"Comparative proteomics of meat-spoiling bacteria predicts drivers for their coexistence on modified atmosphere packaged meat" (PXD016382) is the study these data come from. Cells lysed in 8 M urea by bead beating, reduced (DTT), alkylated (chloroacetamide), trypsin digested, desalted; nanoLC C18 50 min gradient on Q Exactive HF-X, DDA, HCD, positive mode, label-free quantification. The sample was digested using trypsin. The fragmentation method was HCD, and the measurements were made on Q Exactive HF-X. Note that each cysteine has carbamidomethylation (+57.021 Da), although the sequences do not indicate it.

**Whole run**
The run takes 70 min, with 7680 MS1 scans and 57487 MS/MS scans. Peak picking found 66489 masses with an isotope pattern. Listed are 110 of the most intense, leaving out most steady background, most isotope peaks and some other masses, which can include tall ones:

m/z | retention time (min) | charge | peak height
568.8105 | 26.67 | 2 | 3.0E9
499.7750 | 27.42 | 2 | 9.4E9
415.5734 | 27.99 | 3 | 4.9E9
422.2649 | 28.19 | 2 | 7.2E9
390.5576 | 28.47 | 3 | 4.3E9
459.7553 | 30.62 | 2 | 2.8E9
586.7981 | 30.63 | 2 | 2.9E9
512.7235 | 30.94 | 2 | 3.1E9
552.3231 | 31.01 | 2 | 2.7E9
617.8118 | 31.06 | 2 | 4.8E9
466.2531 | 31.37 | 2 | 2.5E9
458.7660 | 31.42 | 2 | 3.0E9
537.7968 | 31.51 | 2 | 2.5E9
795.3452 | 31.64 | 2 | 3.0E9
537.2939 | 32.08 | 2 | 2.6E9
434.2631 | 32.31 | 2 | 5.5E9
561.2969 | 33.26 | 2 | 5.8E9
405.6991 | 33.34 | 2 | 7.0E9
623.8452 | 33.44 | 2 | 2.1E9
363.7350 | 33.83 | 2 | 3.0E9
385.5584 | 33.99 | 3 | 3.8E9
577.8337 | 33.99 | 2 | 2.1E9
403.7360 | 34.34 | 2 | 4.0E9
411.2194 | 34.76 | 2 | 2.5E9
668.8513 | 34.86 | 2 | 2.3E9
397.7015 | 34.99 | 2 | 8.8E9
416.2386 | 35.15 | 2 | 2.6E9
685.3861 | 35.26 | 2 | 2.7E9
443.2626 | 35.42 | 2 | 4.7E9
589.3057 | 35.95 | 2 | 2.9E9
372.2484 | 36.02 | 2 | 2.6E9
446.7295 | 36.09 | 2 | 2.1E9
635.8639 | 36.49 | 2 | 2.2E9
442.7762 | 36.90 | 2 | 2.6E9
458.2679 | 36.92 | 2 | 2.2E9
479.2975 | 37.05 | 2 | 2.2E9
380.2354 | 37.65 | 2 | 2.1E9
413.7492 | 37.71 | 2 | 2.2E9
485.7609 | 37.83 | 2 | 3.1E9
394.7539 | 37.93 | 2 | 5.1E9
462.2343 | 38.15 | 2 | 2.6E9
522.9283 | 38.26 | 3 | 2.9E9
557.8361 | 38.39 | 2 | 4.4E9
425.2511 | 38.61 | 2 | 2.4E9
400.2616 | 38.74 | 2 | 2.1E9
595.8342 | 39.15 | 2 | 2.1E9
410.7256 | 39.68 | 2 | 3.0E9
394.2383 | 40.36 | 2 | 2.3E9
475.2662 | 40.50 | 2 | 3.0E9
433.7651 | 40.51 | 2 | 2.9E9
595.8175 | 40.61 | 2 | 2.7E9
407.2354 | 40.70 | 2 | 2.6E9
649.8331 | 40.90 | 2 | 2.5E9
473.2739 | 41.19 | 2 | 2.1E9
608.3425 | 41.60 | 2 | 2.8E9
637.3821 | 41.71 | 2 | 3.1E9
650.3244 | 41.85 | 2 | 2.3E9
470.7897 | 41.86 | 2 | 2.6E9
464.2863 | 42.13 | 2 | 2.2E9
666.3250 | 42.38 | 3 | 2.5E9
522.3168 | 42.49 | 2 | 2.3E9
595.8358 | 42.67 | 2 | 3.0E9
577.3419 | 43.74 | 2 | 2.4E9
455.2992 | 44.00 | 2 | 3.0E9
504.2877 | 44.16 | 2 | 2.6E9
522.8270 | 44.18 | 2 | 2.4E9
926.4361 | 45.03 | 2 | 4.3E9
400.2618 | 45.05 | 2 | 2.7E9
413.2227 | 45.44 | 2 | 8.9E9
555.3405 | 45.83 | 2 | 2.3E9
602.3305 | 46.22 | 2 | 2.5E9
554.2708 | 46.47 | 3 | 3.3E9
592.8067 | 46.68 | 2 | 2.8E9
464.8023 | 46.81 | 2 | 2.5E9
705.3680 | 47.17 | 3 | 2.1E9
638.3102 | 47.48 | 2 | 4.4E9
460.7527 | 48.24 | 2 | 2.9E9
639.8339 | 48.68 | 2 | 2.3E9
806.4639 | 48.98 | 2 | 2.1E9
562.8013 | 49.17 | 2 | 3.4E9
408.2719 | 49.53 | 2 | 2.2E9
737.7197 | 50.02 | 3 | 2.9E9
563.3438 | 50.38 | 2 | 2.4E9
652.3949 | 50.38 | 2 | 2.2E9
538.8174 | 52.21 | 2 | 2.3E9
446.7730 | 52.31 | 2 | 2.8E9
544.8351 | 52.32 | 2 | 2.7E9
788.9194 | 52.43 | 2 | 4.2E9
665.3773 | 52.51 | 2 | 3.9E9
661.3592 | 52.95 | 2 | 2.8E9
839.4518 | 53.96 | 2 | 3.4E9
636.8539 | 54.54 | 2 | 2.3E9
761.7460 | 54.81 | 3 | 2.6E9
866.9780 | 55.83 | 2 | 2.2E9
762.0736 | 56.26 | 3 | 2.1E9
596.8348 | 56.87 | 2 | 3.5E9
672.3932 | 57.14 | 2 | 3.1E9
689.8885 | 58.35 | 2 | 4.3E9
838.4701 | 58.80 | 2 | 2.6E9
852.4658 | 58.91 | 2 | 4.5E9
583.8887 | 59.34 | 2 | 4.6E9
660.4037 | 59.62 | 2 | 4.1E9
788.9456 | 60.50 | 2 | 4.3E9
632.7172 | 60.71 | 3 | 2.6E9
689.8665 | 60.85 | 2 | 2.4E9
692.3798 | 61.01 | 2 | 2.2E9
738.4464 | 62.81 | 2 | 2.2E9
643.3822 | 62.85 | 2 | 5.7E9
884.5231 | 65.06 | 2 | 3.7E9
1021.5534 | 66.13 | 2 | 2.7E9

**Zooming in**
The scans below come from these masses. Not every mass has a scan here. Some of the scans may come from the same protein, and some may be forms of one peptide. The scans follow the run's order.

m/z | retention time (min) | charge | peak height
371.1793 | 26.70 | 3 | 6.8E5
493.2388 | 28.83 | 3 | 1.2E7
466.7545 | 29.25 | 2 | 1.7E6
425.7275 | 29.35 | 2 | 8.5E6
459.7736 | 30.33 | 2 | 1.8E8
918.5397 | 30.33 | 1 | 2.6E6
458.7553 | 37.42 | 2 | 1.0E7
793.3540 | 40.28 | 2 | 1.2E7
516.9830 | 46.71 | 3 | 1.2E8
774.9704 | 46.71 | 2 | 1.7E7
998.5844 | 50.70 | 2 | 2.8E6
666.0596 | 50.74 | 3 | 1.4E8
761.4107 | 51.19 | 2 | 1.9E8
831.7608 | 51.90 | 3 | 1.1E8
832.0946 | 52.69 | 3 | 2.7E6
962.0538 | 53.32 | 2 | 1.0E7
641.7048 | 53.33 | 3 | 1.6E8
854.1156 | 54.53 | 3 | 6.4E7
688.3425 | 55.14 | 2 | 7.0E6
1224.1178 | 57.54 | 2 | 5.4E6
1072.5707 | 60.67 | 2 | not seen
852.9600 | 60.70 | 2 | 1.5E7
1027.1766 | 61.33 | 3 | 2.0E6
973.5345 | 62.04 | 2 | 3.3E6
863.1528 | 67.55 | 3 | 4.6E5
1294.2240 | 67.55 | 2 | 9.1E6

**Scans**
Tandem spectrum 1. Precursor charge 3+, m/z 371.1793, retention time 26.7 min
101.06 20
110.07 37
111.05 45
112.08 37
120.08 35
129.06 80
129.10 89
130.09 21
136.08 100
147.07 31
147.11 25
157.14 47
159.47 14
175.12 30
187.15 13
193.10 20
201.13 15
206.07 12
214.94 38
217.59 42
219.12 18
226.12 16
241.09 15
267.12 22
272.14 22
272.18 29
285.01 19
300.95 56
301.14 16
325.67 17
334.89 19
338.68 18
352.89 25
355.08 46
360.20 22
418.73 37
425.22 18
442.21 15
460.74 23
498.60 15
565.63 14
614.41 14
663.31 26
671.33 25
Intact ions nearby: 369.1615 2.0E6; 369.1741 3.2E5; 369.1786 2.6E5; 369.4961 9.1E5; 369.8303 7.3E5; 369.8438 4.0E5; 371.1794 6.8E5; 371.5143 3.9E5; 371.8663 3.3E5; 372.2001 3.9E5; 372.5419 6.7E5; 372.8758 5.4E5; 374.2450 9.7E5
Annotated peaks: no ion series assigned
Putative peptide: none found

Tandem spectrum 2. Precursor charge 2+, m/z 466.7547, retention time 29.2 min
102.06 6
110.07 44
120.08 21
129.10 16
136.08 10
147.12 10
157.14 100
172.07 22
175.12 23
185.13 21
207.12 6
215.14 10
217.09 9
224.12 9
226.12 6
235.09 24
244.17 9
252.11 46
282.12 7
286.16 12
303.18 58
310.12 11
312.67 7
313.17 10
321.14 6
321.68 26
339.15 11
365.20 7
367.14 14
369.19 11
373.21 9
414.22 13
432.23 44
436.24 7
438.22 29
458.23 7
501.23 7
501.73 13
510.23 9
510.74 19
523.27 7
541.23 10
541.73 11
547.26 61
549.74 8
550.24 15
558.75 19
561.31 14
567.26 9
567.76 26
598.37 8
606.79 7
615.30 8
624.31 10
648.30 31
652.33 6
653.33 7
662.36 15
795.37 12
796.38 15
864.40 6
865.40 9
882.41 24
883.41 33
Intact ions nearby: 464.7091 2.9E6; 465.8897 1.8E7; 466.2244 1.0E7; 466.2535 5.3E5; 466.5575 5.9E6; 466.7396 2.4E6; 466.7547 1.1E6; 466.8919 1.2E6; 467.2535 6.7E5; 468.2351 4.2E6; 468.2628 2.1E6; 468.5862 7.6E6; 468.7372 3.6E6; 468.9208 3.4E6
Annotated peaks: 129.10 is y1-H2O+ | 147.12 is y1+ | 172.07 is b2+ | 244.17 is y2+ | 561.31 is y5+ | 598.37 is y6-CH4SO+ | 662.36 is y6+
Putative peptide: GNVTGIM(ox)PK
Match confidence: good, 90%
Could also be: none

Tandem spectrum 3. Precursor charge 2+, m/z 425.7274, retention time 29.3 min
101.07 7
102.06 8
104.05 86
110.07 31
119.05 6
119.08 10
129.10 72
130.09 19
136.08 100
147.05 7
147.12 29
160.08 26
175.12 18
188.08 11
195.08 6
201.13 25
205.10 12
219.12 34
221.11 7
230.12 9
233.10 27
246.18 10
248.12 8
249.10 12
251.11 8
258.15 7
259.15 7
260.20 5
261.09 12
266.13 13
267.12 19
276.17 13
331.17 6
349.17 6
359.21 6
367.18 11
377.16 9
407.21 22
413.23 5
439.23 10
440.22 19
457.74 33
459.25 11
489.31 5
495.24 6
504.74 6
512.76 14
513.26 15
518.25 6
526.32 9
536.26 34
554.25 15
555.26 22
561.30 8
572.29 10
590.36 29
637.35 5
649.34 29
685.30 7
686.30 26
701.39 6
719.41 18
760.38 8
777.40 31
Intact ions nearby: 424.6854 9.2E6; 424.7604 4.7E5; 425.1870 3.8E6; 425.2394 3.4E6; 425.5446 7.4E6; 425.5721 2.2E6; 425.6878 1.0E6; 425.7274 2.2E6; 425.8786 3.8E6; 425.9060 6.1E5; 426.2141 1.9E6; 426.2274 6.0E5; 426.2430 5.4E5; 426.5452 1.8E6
Annotated peaks: 102.06 is E immonium | 104.05 is M immonium | 129.10 is y1-H2O+ | 130.09 is y1-NH3+ | 147.12 is y1+ | 230.12 is int. SAA | 233.10 is a2+ | 260.20 is y2+ | 261.09 is b2+ | 331.17 is int. TSAA | 489.31 is y5+ | 590.36 is y6+ | 701.39 is y7-H2O+ | 719.41 is y7+
Putative peptide: METSAALK
Match confidence: firm, 99%
Could also be: none

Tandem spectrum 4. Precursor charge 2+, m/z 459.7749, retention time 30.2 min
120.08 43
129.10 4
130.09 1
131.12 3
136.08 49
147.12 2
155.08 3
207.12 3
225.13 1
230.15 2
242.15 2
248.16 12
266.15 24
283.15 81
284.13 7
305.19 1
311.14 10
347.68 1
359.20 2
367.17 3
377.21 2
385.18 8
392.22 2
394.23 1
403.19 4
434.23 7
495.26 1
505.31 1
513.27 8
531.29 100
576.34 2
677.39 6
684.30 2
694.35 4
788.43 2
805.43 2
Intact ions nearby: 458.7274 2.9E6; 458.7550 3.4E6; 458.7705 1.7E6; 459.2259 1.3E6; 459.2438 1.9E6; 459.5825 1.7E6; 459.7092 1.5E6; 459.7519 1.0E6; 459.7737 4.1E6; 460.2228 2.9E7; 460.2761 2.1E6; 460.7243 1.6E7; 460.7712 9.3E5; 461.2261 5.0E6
Annotated peaks: 129.10 is y1-H2O+ | 130.09 is y1-NH3+ | 147.12 is y1+ | 225.13 is b2-NH3+ | 242.15 is b2+ | 305.19 is y3+ | 392.22 is y4+ | 394.23 is y8-H2O++ | 505.31 is y5+ | 576.34 is y6+ | 677.39 is y7+ | 788.43 is y8-NH3+
Putative peptide: IQTALSSAK
Match confidence: good, 90%
Could also be: none

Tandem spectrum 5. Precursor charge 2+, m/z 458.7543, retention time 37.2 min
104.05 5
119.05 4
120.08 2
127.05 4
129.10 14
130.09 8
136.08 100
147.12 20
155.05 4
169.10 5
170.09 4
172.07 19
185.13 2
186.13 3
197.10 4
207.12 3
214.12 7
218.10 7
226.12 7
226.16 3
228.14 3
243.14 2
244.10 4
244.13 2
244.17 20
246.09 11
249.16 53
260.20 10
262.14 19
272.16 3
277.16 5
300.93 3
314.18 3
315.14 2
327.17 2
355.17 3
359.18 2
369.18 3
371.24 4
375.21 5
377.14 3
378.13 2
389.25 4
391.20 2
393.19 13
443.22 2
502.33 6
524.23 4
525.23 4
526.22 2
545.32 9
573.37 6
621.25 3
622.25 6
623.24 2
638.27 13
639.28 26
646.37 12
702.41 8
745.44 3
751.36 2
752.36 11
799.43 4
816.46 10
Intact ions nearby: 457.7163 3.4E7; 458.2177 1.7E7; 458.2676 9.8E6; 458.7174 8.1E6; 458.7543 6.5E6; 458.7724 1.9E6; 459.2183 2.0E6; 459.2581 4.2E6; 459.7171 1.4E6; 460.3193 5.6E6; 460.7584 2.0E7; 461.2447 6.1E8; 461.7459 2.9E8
Against scan 2, this peptide measures about 16.00 Da lighter. Recurring here: that scan's b2+, y1+ and y2+. Shifted by that mass: that scan's y5+ to 545.32, y6+ to 646.37.
Annotated peaks: 104.05 is M immonium | 129.10 is y1-H2O+ | 130.09 is y1-NH3+ | 147.12 is y1+ | 155.05 is b2-NH3+ | 172.07 is b2+ | 226.16 is y2-H2O+ | 244.17 is y2+ | 355.17 is b4-NH3+ | 375.21 is y3+ | 545.32 is y5+ | 646.37 is y6+ | 745.44 is y7+
Putative peptide: GNVTGIMPK
Match confidence: good, 90%
Could also be: none
Looks chimeric with: YINMMDK [z=2] - 262.14 is y2+ | 277.16 is b2+ | 391.20 is b3+ | 393.19 is y3+ | 524.23 is y4+ | 638.27 is y5+ | 751.36 is y6+

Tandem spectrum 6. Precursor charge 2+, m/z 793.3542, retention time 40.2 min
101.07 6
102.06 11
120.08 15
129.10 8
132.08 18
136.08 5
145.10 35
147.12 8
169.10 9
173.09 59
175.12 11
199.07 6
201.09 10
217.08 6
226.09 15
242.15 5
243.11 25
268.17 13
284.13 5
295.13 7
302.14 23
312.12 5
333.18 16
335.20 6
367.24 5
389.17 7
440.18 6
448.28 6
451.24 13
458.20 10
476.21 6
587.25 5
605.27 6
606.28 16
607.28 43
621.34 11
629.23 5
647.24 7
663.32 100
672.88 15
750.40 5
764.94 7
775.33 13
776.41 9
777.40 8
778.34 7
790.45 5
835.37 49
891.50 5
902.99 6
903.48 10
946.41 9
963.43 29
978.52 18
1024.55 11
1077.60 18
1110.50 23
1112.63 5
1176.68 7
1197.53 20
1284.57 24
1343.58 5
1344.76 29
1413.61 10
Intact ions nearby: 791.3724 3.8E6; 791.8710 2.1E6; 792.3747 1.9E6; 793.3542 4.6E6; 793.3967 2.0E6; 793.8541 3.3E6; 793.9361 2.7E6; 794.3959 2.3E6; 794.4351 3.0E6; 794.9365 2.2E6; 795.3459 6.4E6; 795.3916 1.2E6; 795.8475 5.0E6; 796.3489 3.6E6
Annotated peaks: 101.07 is Q immonium | 102.06 is E immonium | 120.08 is F immonium | 145.10 is a2+ | 173.09 is b2+ | 199.07 is int. ES-H2O | 201.09 is int. AE | 217.08 is int. ES | 284.13 is b3-H2O+ | 295.13 is y2+ | 302.14 is b3+ | 389.17 is b4+ | 451.24 is y3+ | 458.20 is b5-H2O+ | 605.27 is b6-H2O+ | 663.32 is y5+ | 778.34 is y6+ | 835.37 is y7+ | 946.41 is y8-NH3+ | 963.43 is y8+ | 1110.50 is y9+ | 1197.53 is y10+ | 1284.57 is y11+ | 1413.61 is y12+
Putative peptide: TAESSFQGDPDRFE
Match confidence: firm, 99%
Could also be: none
Looks chimeric with: NQPAVVSTENVTLSK [z=2] - 147.12 is y1+ | 243.11 is b2+ | 448.28 is y4+ | 790.45 is y7+ | 891.50 is y8+ | 978.52 is y9+ | 1077.60 is y10+ | 1344.76 is y13+

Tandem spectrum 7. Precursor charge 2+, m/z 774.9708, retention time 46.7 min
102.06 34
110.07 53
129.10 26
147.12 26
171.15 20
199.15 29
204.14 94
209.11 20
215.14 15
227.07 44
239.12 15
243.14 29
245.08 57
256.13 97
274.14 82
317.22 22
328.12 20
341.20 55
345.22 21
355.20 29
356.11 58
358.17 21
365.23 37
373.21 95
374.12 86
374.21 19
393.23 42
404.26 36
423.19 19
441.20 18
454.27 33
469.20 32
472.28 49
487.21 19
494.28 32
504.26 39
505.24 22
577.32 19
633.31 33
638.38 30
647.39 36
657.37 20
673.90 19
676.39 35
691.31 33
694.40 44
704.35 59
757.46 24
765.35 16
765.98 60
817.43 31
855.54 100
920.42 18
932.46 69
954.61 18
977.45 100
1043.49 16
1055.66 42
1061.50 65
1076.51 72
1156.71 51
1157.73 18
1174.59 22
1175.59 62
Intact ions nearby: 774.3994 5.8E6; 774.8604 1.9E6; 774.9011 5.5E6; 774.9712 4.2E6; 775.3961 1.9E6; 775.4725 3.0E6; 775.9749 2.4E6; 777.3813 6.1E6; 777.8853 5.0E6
Annotated peaks: 110.07 is H immonium | 129.10 is y1-H2O+ | 147.12 is y1+ | 204.14 is y2+ | 317.22 is y3+ | 365.23 is a4+ | 393.23 is b4+ | 404.26 is y4+ | 472.28 is b10-H2O++ | 494.28 is b5+ | 577.32 is b6-H2O+ | 638.38 is y13-H2O++ | 647.39 is y13++ | 673.90 is y14-H2O++ | 676.39 is b7-H2O+ | 694.40 is b7+ | 855.54 is y9+ | 954.61 is y10+ | 1055.66 is y11+ | 1156.71 is y12+
Putative peptide: IAAHTTVPVAALSLGK
Match confidence: firm, 99%
Could also be: none
Looks chimeric with: SSVVVVGTQWGDEGK [z=2] - 274.14 is b3+ | 373.21 is b4+ | 691.31 is y6+ | 920.42 is y8+ | 977.45 is y9+ | 1076.51 is y10+ | 1175.59 is y11+

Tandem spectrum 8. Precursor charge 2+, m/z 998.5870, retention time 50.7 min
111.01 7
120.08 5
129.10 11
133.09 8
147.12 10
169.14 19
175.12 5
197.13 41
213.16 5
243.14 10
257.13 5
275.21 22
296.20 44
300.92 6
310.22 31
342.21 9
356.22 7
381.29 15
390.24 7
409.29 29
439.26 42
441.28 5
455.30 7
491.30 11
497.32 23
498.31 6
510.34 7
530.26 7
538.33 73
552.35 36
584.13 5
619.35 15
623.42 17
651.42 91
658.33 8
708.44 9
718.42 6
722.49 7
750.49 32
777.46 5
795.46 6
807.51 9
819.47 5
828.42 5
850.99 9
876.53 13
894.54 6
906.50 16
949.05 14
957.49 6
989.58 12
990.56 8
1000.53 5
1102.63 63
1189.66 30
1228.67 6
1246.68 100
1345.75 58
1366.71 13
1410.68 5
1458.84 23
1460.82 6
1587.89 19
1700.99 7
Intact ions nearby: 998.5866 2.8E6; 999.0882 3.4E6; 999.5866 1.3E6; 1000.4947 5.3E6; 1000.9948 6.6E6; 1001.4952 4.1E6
Annotated peaks: 129.10 is y1-H2O+ | 147.12 is y1+ | 169.14 is a2+ | 197.13 is b2+ | 213.16 is int. VI | 243.14 is int. IE | 275.21 is y2+ | 296.20 is b3+ | 310.22 is int. PVI | 342.21 is int. VIE | 356.22 is int. IEI | 381.29 is a4+ | 390.24 is y3+ | 409.29 is b4+ | 439.26 is int. PVIE | 455.30 is int. VIEI | 510.34 is a5+ | 538.33 is b5+ | 552.35 is int. PVIEI | 619.35 is y5+ | 623.42 is a6+ | 651.42 is b6+ | 718.42 is y6+ | 722.49 is a7+ | 750.49 is b7+ | 807.51 is b8+ | 819.47 is y7+ | 850.99 is y16++ | 876.53 is b9-H2O+ | 894.54 is b9+ | 906.50 is y8+ | 949.05 is y18++ | 989.58 is precursor-H2O++ | 1102.63 is y10+ | 1189.66 is y11+ | 1228.67 is y12-H2O+ | 1246.68 is y12+ | 1345.75 is y13+ | 1458.84 is y14+ | 1587.89 is y15+
Putative peptide: VPVIEIVGSPVSTVQTDKK
Match confidence: firm, 99%
Could also be: none

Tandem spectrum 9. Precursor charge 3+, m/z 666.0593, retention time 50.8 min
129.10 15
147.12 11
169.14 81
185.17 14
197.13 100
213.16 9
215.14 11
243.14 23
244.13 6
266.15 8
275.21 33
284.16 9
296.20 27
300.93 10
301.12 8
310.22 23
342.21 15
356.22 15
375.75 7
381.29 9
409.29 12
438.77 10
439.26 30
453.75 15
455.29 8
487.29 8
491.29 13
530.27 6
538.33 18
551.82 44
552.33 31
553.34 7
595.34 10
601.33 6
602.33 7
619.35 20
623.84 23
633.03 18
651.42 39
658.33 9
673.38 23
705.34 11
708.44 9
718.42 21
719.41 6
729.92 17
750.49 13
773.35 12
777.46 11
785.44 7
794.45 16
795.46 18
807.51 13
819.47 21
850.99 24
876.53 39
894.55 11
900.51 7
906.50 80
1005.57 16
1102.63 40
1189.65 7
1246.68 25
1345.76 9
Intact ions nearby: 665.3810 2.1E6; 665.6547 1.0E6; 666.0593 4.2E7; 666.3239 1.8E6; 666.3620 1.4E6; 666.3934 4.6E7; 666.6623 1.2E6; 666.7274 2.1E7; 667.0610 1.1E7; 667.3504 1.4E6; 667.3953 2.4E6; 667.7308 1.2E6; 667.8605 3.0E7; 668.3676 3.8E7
The same neutral mass as scan 8, at another charge and at about the same time. Recurring here: scan 8's y5+, y6+, y7+, y8+, y10+, y12+, y13+ and y16++.
Annotated peaks: 129.10 is y1-H2O+ | 147.12 is y1+ | 169.14 is a2+ | 185.17 is int. VI-CO | 197.13 is b2+ | 213.16 is int. VI | 215.14 is int. IE-CO | 243.14 is int. IE | 244.13 is int. DK | 266.15 is int. SPV-H2O | 275.21 is y2+ | 284.16 is int. SPV | 296.20 is b3+ | 310.22 is int. PVI | 342.21 is int. VIE | 356.22 is int. IEI | 381.29 is a4+ | 409.29 is b4+ | 439.26 is int. PVIE | 453.75 is y8++ | 455.29 is int. VIEI | 491.29 is y4+ | 538.33 is b5+ | 551.82 is y10++ | 595.34 is y11++ | 602.33 is y5-NH3+ | 619.35 is y5+ | 623.84 is y12++ | 633.03 is y18+++ | 651.42 is b6+ | 673.38 is y13++ | 718.42 is y6+ | 729.92 is y14++ | 750.49 is b7+ | 785.44 is y15-H2O++ | 794.45 is y15++ | 807.51 is b8+ | 819.47 is y7+ | 850.99 is y16++ | 876.53 is b9-H2O+ | 894.55 is b9+ | 900.51 is y17++ | 906.50 is y8+ | 1005.57 is y9+ | 1102.63 is y10+ | 1246.68 is y12+ | 1345.76 is y13+
Putative peptide: VPVIEIVGSPVSTVQTDKK
Match confidence: good, 95%
Could also be: none

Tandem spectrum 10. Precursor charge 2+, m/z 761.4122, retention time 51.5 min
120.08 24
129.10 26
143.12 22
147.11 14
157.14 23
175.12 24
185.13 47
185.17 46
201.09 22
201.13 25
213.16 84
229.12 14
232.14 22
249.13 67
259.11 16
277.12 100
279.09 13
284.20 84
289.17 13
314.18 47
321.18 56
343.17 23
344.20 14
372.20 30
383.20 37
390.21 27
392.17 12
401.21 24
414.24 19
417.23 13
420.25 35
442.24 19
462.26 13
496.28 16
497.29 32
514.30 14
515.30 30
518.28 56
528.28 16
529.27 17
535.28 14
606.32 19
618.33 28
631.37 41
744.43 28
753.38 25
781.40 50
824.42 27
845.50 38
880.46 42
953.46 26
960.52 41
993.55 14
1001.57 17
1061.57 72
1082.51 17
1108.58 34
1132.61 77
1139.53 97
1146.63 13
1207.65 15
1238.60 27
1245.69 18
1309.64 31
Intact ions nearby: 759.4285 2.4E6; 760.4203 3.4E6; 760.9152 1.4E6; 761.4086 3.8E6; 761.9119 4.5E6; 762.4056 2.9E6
Annotated peaks: 120.08 is F immonium | 175.12 is y1+ | 249.13 is a2+ | 259.11 is b2-H2O+ | 277.12 is b2+ | 289.17 is y2+ | 372.20 is b3-H2O+ | 390.21 is b3+ | 401.21 is int. IATD | 417.23 is y3+ | 518.28 is y4+ | 631.37 is y5+ | 845.50 is y7+ | 960.52 is y8+ | 1061.57 is y9+ | 1132.61 is y10+ | 1245.69 is y11+
Putative peptide: EFIATDTLLTQNR
Match confidence: firm, 99%
Could also be: none
Looks chimeric with: VLAVGEEAYQMVGR [z=2] - 213.16 is b2+ | 232.14 is y2+ | 284.20 is b3+ | 462.26 is y4+ | 753.38 is y6+ | 824.42 is y7+ | 953.46 is y8+ | 1082.51 is y9+ | 1139.53 is y10+ | 1238.60 is y11+ | 1309.64 is y12+

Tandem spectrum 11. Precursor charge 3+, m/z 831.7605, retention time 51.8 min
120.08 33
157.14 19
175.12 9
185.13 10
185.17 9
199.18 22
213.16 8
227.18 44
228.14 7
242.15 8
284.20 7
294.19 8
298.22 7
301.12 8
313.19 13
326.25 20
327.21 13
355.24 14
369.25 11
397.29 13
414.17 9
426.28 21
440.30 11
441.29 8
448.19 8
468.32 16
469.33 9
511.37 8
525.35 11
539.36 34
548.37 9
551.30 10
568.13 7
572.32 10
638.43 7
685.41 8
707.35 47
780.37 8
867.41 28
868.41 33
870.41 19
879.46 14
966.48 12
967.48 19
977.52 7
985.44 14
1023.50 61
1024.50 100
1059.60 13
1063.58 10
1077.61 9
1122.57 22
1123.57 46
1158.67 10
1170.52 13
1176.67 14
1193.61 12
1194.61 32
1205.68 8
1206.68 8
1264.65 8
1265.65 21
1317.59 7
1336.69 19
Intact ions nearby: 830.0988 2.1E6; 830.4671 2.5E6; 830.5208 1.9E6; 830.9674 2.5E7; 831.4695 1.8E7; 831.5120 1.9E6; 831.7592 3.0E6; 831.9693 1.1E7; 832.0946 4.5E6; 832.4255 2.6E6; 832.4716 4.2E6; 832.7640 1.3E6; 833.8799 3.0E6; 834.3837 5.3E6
Annotated peaks: 120.08 is F immonium | 199.18 is a2+ | 227.18 is b2+ | 294.19 is y2+ | 298.22 is b3+ | 301.12 is int. GQD | 414.17 is int. PSND | 448.19 is int. FGQD | 548.37 is b5+ | 707.35 is y6+ | 870.41 is y7+ | 985.44 is y8+ | 1059.60 is b10-H2O+ | 1077.61 is b10+ | 1158.67 is b11-H2O+ | 1170.52 is y10+ | 1176.67 is b11+ | 1317.59 is y11+
Putative peptide: IIAIHPETTTVFGQDYPSNDFK
Match confidence: good, 90%
Could also be: none
Looks chimeric with: LLVAAAVGVSNDTFQR [z=2] - 175.12 is y1+ | 326.25 is b3+ | 397.29 is b4+ | 468.32 is b5+ | 539.36 is b6+ | 551.30 is y4+ | 638.43 is b7+ | 780.37 is y6+ | 867.41 is y7+ | 966.48 is y8+ | 1023.50 is y9+ | 1122.57 is y10+ | 1193.61 is y11+ | 1264.65 is y12+

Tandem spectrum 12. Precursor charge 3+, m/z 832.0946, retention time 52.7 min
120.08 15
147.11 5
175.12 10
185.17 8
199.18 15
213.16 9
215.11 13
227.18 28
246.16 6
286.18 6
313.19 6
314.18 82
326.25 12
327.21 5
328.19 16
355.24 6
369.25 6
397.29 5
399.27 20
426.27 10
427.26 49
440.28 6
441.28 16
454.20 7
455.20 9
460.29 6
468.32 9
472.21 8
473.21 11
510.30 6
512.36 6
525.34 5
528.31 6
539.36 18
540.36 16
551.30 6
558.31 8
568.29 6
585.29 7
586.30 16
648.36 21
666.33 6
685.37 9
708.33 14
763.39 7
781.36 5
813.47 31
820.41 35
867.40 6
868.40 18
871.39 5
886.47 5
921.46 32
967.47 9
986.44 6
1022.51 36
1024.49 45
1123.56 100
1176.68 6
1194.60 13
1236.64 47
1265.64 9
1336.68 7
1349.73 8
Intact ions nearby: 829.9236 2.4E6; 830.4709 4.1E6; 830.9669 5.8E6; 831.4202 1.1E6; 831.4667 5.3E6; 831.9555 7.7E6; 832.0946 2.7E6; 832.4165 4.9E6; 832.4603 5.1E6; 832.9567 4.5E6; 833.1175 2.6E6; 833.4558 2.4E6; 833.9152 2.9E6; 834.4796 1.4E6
Annotated peaks: no ion series assigned
Putative peptide: no confident match

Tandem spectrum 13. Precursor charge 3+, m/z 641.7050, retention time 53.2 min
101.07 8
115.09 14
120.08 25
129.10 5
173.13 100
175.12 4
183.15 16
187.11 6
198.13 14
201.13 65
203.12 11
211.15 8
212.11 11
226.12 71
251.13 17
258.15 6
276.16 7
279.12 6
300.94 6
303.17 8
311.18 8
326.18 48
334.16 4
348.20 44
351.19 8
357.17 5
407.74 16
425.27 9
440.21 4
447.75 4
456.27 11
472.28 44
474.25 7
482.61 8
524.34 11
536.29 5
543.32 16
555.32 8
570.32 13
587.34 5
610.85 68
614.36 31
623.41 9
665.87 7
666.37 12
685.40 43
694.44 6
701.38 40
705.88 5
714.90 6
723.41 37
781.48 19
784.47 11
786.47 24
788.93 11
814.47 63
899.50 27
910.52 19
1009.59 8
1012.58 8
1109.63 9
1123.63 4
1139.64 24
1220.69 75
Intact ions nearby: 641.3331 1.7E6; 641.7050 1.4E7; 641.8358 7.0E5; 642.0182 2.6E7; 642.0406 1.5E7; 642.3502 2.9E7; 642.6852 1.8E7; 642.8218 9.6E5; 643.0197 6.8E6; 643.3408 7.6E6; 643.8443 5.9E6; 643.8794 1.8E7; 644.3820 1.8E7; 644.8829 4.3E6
Annotated peaks: 129.10 is y1-H2O+ | 183.15 is int. LP-CO | 211.15 is int. LP | 258.15 is y2-H2O+ | 276.16 is y2+ | 311.18 is int. AAAP | 326.18 is int. PID | 351.19 is b6++ | 407.74 is b7++ | 447.75 is b8-NH3++ | 456.27 is b8++ | 472.28 is y4+ | 474.25 is b4+ | 543.32 is y5+ | 555.32 is y11++ | 570.32 is b10++ | 587.34 is b5+ | 610.85 is b11-H2O++ | 614.36 is y6+ | 685.40 is y7+ | 701.38 is b6+ | 784.47 is y8+ | 786.47 is a7+ | 814.47 is b7+ | 899.50 is y9+ | 1012.58 is y10+ | 1109.63 is y11+ | 1139.64 is b10+ | 1220.69 is b11-H2O+
Putative peptide: RPGYINLPIDVAAAPVEK
Match confidence: firm, 99%
Could also be: none
Looks chimeric with: TVFMPQPNVESAVVHLR [z=3] - 175.12 is y1+ | 201.13 is b2+ | 348.20 is b3+ | 425.27 is y3+ | 524.34 is y4+ | 623.41 is y5+ | 694.44 is y6+ | 781.48 is y7+ | 910.52 is y8+ | 1009.59 is y9+

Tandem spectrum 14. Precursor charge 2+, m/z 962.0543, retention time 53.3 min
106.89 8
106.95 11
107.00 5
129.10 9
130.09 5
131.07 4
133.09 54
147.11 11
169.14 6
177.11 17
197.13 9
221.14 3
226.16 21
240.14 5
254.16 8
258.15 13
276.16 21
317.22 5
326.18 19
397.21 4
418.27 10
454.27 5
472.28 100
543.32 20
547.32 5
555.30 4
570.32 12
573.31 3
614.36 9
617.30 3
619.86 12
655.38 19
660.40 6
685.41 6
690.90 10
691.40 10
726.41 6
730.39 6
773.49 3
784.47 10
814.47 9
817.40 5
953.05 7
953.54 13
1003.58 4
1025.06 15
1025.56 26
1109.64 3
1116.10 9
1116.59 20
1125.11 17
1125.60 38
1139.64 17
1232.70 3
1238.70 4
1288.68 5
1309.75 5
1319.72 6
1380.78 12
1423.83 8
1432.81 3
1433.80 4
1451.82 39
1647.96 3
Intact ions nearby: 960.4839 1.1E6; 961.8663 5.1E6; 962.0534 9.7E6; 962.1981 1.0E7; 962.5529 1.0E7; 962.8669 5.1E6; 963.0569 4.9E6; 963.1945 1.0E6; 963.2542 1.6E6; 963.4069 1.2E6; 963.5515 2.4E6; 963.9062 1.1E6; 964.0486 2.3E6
The same neutral mass as scan 13, at another charge and at about the same time. Recurring here: scan 13's b10+, b10++, y2+, y4+, y5+, y6+, y8+ and y11+.
Annotated peaks: 129.10 is y1-H2O+ | 130.09 is y1-NH3+ | 147.11 is y1+ | 169.14 is int. PV-CO | 197.13 is int. PV | 240.14 is int. AAP | 254.16 is b2+ | 258.15 is y2-H2O+ | 276.16 is y2+ | 326.18 is int. PID | 454.27 is y4-H2O+ | 472.28 is y4+ | 543.32 is y5+ | 570.32 is b10++ | 614.36 is y6+ | 619.86 is b11++ | 655.38 is b12++ | 690.90 is b13++ | 691.40 is b13++ M+1 | 726.41 is b14++ | 784.47 is y8+ | 814.47 is b7+ | 953.05 is precursor-H2O++ | 953.54 is precursor-NH3++ | 1109.64 is y11+ | 1139.64 is b10+ | 1238.70 is b11+ | 1309.75 is b12+ | 1380.78 is b13+ | 1423.83 is a14+ | 1433.80 is b14-H2O+ | 1451.82 is b14+ | 1647.96 is b16+
Putative peptide: RPGYINLPIDVAAAPVEK
Match confidence: firm, 99%
Could also be: none

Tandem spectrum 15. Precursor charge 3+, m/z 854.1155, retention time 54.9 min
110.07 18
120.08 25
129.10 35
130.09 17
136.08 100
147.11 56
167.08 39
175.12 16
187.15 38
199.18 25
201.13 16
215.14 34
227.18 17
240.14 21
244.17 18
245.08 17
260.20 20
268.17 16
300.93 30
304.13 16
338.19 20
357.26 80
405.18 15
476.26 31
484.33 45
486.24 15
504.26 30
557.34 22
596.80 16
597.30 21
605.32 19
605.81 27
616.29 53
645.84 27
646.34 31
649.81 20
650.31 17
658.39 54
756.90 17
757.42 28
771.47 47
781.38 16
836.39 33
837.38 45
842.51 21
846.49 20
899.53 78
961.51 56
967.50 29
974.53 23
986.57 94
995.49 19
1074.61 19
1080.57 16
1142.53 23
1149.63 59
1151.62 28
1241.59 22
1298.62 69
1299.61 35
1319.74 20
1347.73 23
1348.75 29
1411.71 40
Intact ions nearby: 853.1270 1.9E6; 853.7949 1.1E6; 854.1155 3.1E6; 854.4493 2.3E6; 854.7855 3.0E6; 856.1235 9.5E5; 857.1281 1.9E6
Annotated peaks: 110.07 is H immonium | 120.08 is F immonium | 129.10 is y1-H2O+ | 130.09 is y1-NH3+ | 136.08 is Y immonium | 147.11 is y1+ | 187.15 is int. LT-CO | 201.13 is int. SI | 215.14 is int. LT | 245.08 is int. DE | 260.20 is y2+ | 357.26 is y3+ | 557.34 is y5+ | 649.81 is b12++ | 658.39 is y6+ | 771.47 is y7+ | 842.51 is y8+ | 899.53 is y9+ | 986.57 is y10+ | 1142.53 is b10+ | 1149.63 is y11+ | 1241.59 is b11+ | 1298.62 is b12+ | 1319.74 is y13+ | 1411.71 is b13+
Putative peptide: SSIDETHPQFVGIYSGALTAEPLK
Match confidence: firm, 99%
Could also be: none

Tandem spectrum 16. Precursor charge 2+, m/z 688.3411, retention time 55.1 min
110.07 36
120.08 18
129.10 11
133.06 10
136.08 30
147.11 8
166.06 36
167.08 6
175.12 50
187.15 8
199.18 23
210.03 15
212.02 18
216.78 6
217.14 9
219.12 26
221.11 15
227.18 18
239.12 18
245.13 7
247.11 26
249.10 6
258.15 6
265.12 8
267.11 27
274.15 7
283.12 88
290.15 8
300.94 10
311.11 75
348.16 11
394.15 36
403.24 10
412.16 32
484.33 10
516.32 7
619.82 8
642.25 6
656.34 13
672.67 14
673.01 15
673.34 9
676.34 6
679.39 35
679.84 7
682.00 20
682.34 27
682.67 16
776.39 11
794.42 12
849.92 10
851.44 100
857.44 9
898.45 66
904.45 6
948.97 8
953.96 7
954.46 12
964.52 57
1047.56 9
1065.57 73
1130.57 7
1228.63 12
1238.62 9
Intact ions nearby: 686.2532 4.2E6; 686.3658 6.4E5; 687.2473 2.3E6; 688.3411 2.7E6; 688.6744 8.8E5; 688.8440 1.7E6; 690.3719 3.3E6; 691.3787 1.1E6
Annotated peaks: 136.08 is Y immonium | 175.12 is y1+ | 199.18 is int. LL-CO | 227.18 is int. LL | 247.11 is b2-CH4SO+ | 265.12 is int. YT | 283.12 is a2+ | 290.15 is y2+ | 311.11 is b2+ | 348.16 is b3-CH4SO+ | 394.15 is b3-H2O+ | 403.24 is y3+ | 412.16 is b3+ | 516.32 is y4+ | 656.34 is precursor-CH4SO++ | 679.39 is y5+ | 794.42 is y6+ | 851.44 is y7+ | 964.52 is y8+ | 1047.56 is y9-H2O+ | 1065.57 is y9+ | 1228.63 is y10+
Putative peptide: M(ox)YTIGDYLLDR
Match confidence: firm, 99%
Could also be: none

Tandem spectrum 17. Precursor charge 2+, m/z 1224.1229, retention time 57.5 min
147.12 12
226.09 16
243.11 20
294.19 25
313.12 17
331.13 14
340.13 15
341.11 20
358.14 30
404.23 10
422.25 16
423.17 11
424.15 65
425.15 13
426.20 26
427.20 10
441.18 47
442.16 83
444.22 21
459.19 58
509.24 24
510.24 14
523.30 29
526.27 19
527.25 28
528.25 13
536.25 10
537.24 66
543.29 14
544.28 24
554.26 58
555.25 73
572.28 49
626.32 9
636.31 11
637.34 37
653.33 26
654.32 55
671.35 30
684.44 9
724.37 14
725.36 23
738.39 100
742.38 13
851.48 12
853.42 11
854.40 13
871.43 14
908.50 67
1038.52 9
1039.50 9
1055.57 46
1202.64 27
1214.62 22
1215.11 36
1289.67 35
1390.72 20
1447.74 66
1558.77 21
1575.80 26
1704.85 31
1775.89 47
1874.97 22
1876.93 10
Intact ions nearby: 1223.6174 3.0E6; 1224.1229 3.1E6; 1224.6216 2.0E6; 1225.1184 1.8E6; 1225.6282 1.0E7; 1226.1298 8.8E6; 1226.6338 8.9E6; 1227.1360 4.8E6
Annotated peaks: 147.12 is y1+ | 226.09 is b2-NH3+ | 243.11 is b2+ | 294.19 is y2+ | 313.12 is int. NDT-H2O | 331.13 is int. NDT | 340.13 is b3-H2O+ | 341.11 is b3-NH3+ | 358.14 is b3+ | 404.23 is y3-H2O+ | 422.25 is y3+ | 441.18 is b4-H2O+ | 442.16 is b4-NH3+ | 444.22 is int. NDTI | 459.19 is b4+ | 523.30 is y4+ | 544.28 is a5+ | 554.26 is b5-H2O+ | 555.25 is b5-NH3+ | 572.28 is b5+ | 637.34 is y5+ | 653.33 is b6-H2O+ | 654.32 is b6-NH3+ | 671.35 is b6+ | 724.37 is y13++ | 725.36 is b7-NH3+ | 738.39 is y6+ | 742.38 is b7+ | 851.48 is y7+ | 853.42 is b8-H2O+ | 854.40 is b8-NH3+ | 871.43 is b8+ | 908.50 is y8+ | 1055.57 is y9+ | 1202.64 is y10+ | 1214.62 is precursor-H2O++ | 1215.11 is precursor-NH3++ | 1289.67 is y11+ | 1390.72 is y12+ | 1447.74 is y13+ | 1558.77 is y14-NH3+ | 1575.80 is y14+ | 1704.85 is y15+ | 1775.89 is y16+ | 1874.97 is y17+
Putative peptide: QNDTIVAEQGTSFFGITNTQFK with an M+1 precursor
Match confidence: firm, 99%
Could also be: none

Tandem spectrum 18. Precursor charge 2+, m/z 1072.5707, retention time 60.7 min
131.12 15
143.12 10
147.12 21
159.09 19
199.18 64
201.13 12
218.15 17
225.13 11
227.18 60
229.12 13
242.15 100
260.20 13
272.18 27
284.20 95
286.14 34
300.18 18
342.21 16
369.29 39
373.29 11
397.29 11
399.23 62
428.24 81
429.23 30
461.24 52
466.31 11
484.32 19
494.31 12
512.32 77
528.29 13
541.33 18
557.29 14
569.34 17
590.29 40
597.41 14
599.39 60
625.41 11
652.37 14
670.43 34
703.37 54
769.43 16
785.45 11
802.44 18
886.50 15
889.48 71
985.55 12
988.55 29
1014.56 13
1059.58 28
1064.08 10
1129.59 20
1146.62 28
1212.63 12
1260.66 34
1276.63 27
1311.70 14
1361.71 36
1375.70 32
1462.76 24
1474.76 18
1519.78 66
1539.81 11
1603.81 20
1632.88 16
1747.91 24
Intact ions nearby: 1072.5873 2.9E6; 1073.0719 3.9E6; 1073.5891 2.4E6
Annotated peaks: 147.12 is y1+ | 159.09 is W immonium | 225.13 is b2-NH3+ | 242.15 is b2+ | 260.20 is y2+ | 342.21 is int. IEV | 373.29 is y3+ | 428.24 is b3+ | 484.32 is y4-H2O+ | 528.29 is int. WIEV | 541.33 is b4+ | 599.39 is y5+ | 769.43 is b6+ | 785.45 is y7+ | 886.50 is y8+ | 1014.56 is y9+ | 1129.59 is y10+ | 1212.63 is y11-CH4SO+ | 1276.63 is y11+ | 1311.70 is y12-CH4SO+ | 1375.70 is y12+ | 1474.76 is y13+ | 1539.81 is y14-CH4SO+ | 1603.81 is y14+
Putative peptide: LQWIEVVM(ox)DQTDAPELLK
Match confidence: firm, 99%
Could also be: none
Looks chimeric with: IIGIDLGTTNSAVSVLEGGEAK [z=2] - 218.15 is y2+ | 227.18 is b2+ | 284.20 is b3+ | 397.29 is b4+ | 461.24 is y5+ | 512.32 is b5+ | 590.29 is y6+ | 703.37 is y7+ | 802.44 is y8+ | 889.48 is y9+ | 988.55 is y10+ | 1059.58 is y11+ | 1146.62 is y12+ | 1260.66 is y13+ | 1361.71 is y14+ | 1462.76 is y15+ | 1519.78 is y16+ | 1632.88 is y17+ | 1747.91 is y18+

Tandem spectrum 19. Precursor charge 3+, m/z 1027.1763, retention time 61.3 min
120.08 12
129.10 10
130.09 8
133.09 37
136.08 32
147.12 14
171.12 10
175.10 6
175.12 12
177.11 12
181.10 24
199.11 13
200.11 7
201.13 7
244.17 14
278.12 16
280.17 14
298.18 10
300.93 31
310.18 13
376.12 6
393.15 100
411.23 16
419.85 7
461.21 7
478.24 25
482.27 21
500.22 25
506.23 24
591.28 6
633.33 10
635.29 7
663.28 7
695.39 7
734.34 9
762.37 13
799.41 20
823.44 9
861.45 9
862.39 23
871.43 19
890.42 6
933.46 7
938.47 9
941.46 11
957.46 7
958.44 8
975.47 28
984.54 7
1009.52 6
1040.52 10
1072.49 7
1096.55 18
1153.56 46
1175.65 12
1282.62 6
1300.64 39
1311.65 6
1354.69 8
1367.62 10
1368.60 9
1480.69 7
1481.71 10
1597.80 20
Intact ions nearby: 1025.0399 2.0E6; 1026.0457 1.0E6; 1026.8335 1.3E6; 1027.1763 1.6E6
Annotated peaks: 120.08 is F immonium | 129.10 is y1-H2O+ | 130.09 is y1-NH3+ | 136.08 is Y immonium | 147.12 is y1+ | 171.12 is int. VA | 181.10 is int. PT-H2O | 199.11 is int. PT | 200.11 is int. AQ | 201.13 is int. TV | 278.12 is b2+ | 280.17 is int. PTV-H2O | 298.18 is int. PTV | 310.18 is y2+ | 376.12 is b3-NH3+ | 393.15 is b3+ | 411.23 is y3+ | 482.27 is y4+ | 500.22 is int. PTWD | 506.23 is b4+ | 695.39 is y6+ | 799.41 is y15++ | 823.44 is y7+ | 890.42 is b7+ | 938.47 is y8+ | 1096.55 is y10+ | 1153.56 is y11+ | 1282.62 is y12-H2O+ | 1300.64 is y12+ | 1367.62 is b11+ | 1480.69 is b12+ | 1481.71 is b12+ M+1 | 1597.80 is y15+
Putative peptide: YNDIPTWDYAQLPTVFGGTDQNVATYK with an M+2 precursor
Match confidence: firm, 99%
Could also be: none

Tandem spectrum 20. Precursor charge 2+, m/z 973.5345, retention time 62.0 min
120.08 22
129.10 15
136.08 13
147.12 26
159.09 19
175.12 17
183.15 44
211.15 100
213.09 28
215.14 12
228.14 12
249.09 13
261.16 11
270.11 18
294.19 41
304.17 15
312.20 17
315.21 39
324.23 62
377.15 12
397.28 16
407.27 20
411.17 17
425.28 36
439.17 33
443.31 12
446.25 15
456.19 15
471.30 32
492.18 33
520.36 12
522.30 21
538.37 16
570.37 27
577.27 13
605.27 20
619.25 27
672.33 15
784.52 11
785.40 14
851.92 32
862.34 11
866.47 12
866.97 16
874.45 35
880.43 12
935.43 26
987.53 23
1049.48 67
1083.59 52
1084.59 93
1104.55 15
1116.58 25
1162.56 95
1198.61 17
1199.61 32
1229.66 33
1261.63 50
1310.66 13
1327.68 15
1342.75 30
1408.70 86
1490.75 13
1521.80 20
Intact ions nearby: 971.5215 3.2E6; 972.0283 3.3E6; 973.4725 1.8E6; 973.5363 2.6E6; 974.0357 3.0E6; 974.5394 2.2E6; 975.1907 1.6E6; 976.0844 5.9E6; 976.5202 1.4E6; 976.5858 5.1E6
Annotated peaks: 120.08 is F immonium | 136.08 is Y immonium | 175.12 is y1+ | 215.14 is b2+ | 294.19 is b3-H2O+ | 304.17 is y2+ | 312.20 is b3+ | 324.23 is int. PLI | 397.28 is a4+ | 407.27 is b4-H2O+ | 425.28 is b4+ | 471.30 is int. PLIF | 520.36 is b5-H2O+ | 538.37 is b5+ | 570.37 is int. PLIFV | 866.47 is y15++ | 866.97 is y15++ M+1 | 935.43 is y8+ | 1049.48 is y9+ | 1162.56 is y10+ | 1261.63 is y11+ | 1408.70 is y12+ | 1521.80 is y13+
Putative peptide: LTPLIFVINN(-nh3)NGYTVER
Match confidence: speculative, 35%
Could also be: LTPLIFVINNN(-nh3)GYTVER (speculative, 35%)
Too few site-determining ions to place the modification firmly.

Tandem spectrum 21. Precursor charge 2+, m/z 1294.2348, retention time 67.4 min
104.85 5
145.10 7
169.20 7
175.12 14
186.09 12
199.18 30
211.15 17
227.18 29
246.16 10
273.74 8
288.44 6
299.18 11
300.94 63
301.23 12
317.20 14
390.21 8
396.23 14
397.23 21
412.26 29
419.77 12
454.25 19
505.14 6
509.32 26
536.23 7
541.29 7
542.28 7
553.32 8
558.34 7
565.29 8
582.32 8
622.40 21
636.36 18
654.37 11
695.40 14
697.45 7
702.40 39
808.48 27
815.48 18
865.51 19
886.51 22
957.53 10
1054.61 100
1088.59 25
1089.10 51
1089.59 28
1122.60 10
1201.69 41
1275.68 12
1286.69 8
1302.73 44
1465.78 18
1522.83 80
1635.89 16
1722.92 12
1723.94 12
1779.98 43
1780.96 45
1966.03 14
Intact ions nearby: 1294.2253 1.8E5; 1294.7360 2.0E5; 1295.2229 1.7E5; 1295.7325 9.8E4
Annotated peaks: 175.12 is y1+ | 186.09 is int. GQ | 199.18 is a2+ | 211.15 is int. PL | 227.18 is b2+ | 246.16 is y2+ | 299.18 is int. IGQ | 317.20 is y3+ | 396.23 is int. IGQP | 397.23 is int. PLW | 412.26 is b4+ | 454.25 is int. PLWG | 509.32 is b5+ | 541.29 is int. PLWGS | 558.34 is y5+ | 622.40 is b6+ | 654.37 is int. PLWGSI | 702.40 is y7+ | 808.48 is b7+ | 815.48 is y8+ | 865.51 is b8+ | 886.51 is y9+ | 1054.61 is y11+ | 1088.59 is y21++ | 1089.10 is y21++ M+1 | 1201.69 is y12+ | 1302.73 is y13+ | 1465.78 is y14+ | 1522.83 is y15+ | 1635.89 is y16+ | 1722.92 is y17+ | 1779.98 is y18+ | 1966.03 is y19+
Putative peptide: LIGQPLWGSIGYTFPAALGSQLAAR
Match confidence: good, 90%
Could also be: none

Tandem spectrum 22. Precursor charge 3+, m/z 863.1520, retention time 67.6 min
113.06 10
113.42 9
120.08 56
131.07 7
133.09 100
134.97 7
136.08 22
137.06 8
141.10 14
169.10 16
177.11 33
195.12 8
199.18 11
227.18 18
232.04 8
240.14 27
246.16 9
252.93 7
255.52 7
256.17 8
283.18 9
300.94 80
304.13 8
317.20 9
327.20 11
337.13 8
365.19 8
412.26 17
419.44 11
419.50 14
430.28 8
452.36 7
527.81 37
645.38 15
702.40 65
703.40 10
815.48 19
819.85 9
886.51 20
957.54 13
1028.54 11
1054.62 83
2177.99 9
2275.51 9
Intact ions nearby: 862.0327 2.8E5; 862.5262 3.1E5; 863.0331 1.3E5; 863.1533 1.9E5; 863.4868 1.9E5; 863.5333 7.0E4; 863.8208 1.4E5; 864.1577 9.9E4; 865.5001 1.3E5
The same neutral mass as scan 21, in a different charge state and at about the same time. Shared peaks include that scan's b2+, b4+, y2+, y3+, y7+, y8+, y9+ and y11+.
Annotated peaks: 120.08 is F immonium | 136.08 is Y immonium | 141.10 is int. PA-CO | 169.10 is int. PA | 199.18 is a2+ | 227.18 is b2+ | 240.14 is int. PAA | 246.16 is y2+ | 256.17 is int. AAL | 317.20 is y3+ | 412.26 is b4+ | 430.28 is y4+ | 527.81 is y11++ | 645.38 is y6+ | 702.40 is y7+ | 815.48 is y8+ | 886.51 is y9+ | 957.54 is y10+ | 1054.62 is y11+
Putative peptide: LIGQPLWGSIGYTFPAALGSQLAAR
Match confidence: good, 90%
Could also be: none

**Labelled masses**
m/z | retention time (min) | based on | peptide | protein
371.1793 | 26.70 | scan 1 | unknown | -
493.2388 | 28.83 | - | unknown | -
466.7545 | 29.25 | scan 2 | GNVTGIM(ox)PK | Cytokinin riboside 5'-monophosphate phosphoribohydrolase (A0A1D2KTI9)
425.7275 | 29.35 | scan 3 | METSAALK | Alpha-keto-acid decarboxylase (A0A1D2L4T6)
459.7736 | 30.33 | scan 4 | IQTALSSAK | Alpha-keto-acid decarboxylase (A0A1D2L4T6)
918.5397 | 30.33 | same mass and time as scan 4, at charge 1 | IQTALSSAK | Alpha-keto-acid decarboxylase (A0A1D2L4T6)
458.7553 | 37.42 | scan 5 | GNVTGIMPK | Cytokinin riboside 5'-monophosphate phosphoribohydrolase (A0A1D2KTI9)
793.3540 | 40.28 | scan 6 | TAESSFQGDPDRFE | Ferredoxin (A0A1D2JSJ8)
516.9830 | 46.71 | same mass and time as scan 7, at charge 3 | IAAHTTVPVAALSLGK | Alpha-keto-acid decarboxylase (A0A1D2L4T6)
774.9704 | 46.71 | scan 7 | IAAHTTVPVAALSLGK | Alpha-keto-acid decarboxylase (A0A1D2L4T6)
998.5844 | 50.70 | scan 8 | VPVIEIVGSPVSTVQTDKK | Alpha-keto-acid decarboxylase (A0A1D2L4T6)
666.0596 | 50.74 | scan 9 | VPVIEIVGSPVSTVQTDKK | Alpha-keto-acid decarboxylase (A0A1D2L4T6)
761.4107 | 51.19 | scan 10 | EFIATDTLLTQNR | Alpha-keto-acid decarboxylase (A0A1D2L4T6)
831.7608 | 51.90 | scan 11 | IIAIHPETTTVFGQDYPSNDFK | Alpha-keto-acid decarboxylase (A0A1D2L4T6)
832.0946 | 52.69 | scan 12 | unknown | -
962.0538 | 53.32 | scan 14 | RPGYINLPIDVAAAPVEK | Alpha-keto-acid decarboxylase (A0A1D2L4T6)
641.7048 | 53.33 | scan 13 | RPGYINLPIDVAAAPVEK | Alpha-keto-acid decarboxylase (A0A1D2L4T6)
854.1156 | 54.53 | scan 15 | SSIDETHPQFVGIYSGALTAEPLK | Alpha-keto-acid decarboxylase (A0A1D2L4T6)
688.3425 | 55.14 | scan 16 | M(ox)YTIGDYLLDR | Alpha-keto-acid decarboxylase (A0A1D2L4T6)
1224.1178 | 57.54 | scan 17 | QNDTIVAEQGTSFFGITNTQFK with an M+1 precursor | Alpha-keto-acid decarboxylase (A0A1D2L4T6)
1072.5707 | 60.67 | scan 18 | LQWIEVVM(ox)DQTDAPELLK | Alpha-keto-acid decarboxylase (A0A1D2L4T6)
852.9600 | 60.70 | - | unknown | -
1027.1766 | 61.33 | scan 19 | YNDIPTWDYAQLPTVFGGTDQNVATYK with an M+2 precursor | Alpha-keto-acid decarboxylase (A0A1D2L4T6)
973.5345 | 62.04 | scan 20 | LTPLIFVINN(-nh3)NGYTVER (only a guess) | Alpha-keto-acid decarboxylase (A0A1D2L4T6), if the peptide is right
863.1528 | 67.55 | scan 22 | LIGQPLWGSIGYTFPAALGSQLAAR | Alpha-keto-acid decarboxylase (A0A1D2L4T6)
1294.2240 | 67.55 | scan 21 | LIGQPLWGSIGYTFPAALGSQLAAR | Alpha-keto-acid decarboxylase (A0A1D2L4T6)

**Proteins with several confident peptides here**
- Scans 3, 4, 7, 8, 9, 10, 11, 13, 14, 15, 16, 17, 18, 19, 21 and 22: 13 peptides of Alpha-keto-acid decarboxylase (CNY62_05050, A0A1D2L4T6). These scans cover residues 1-11, 91-109, 158-175, 196-204, 226-265, 298-319, 332-339, 346-358, 369-390, 395-419, 472-498 and 519-536 of its 548 residues. Scan 20 may belong here too.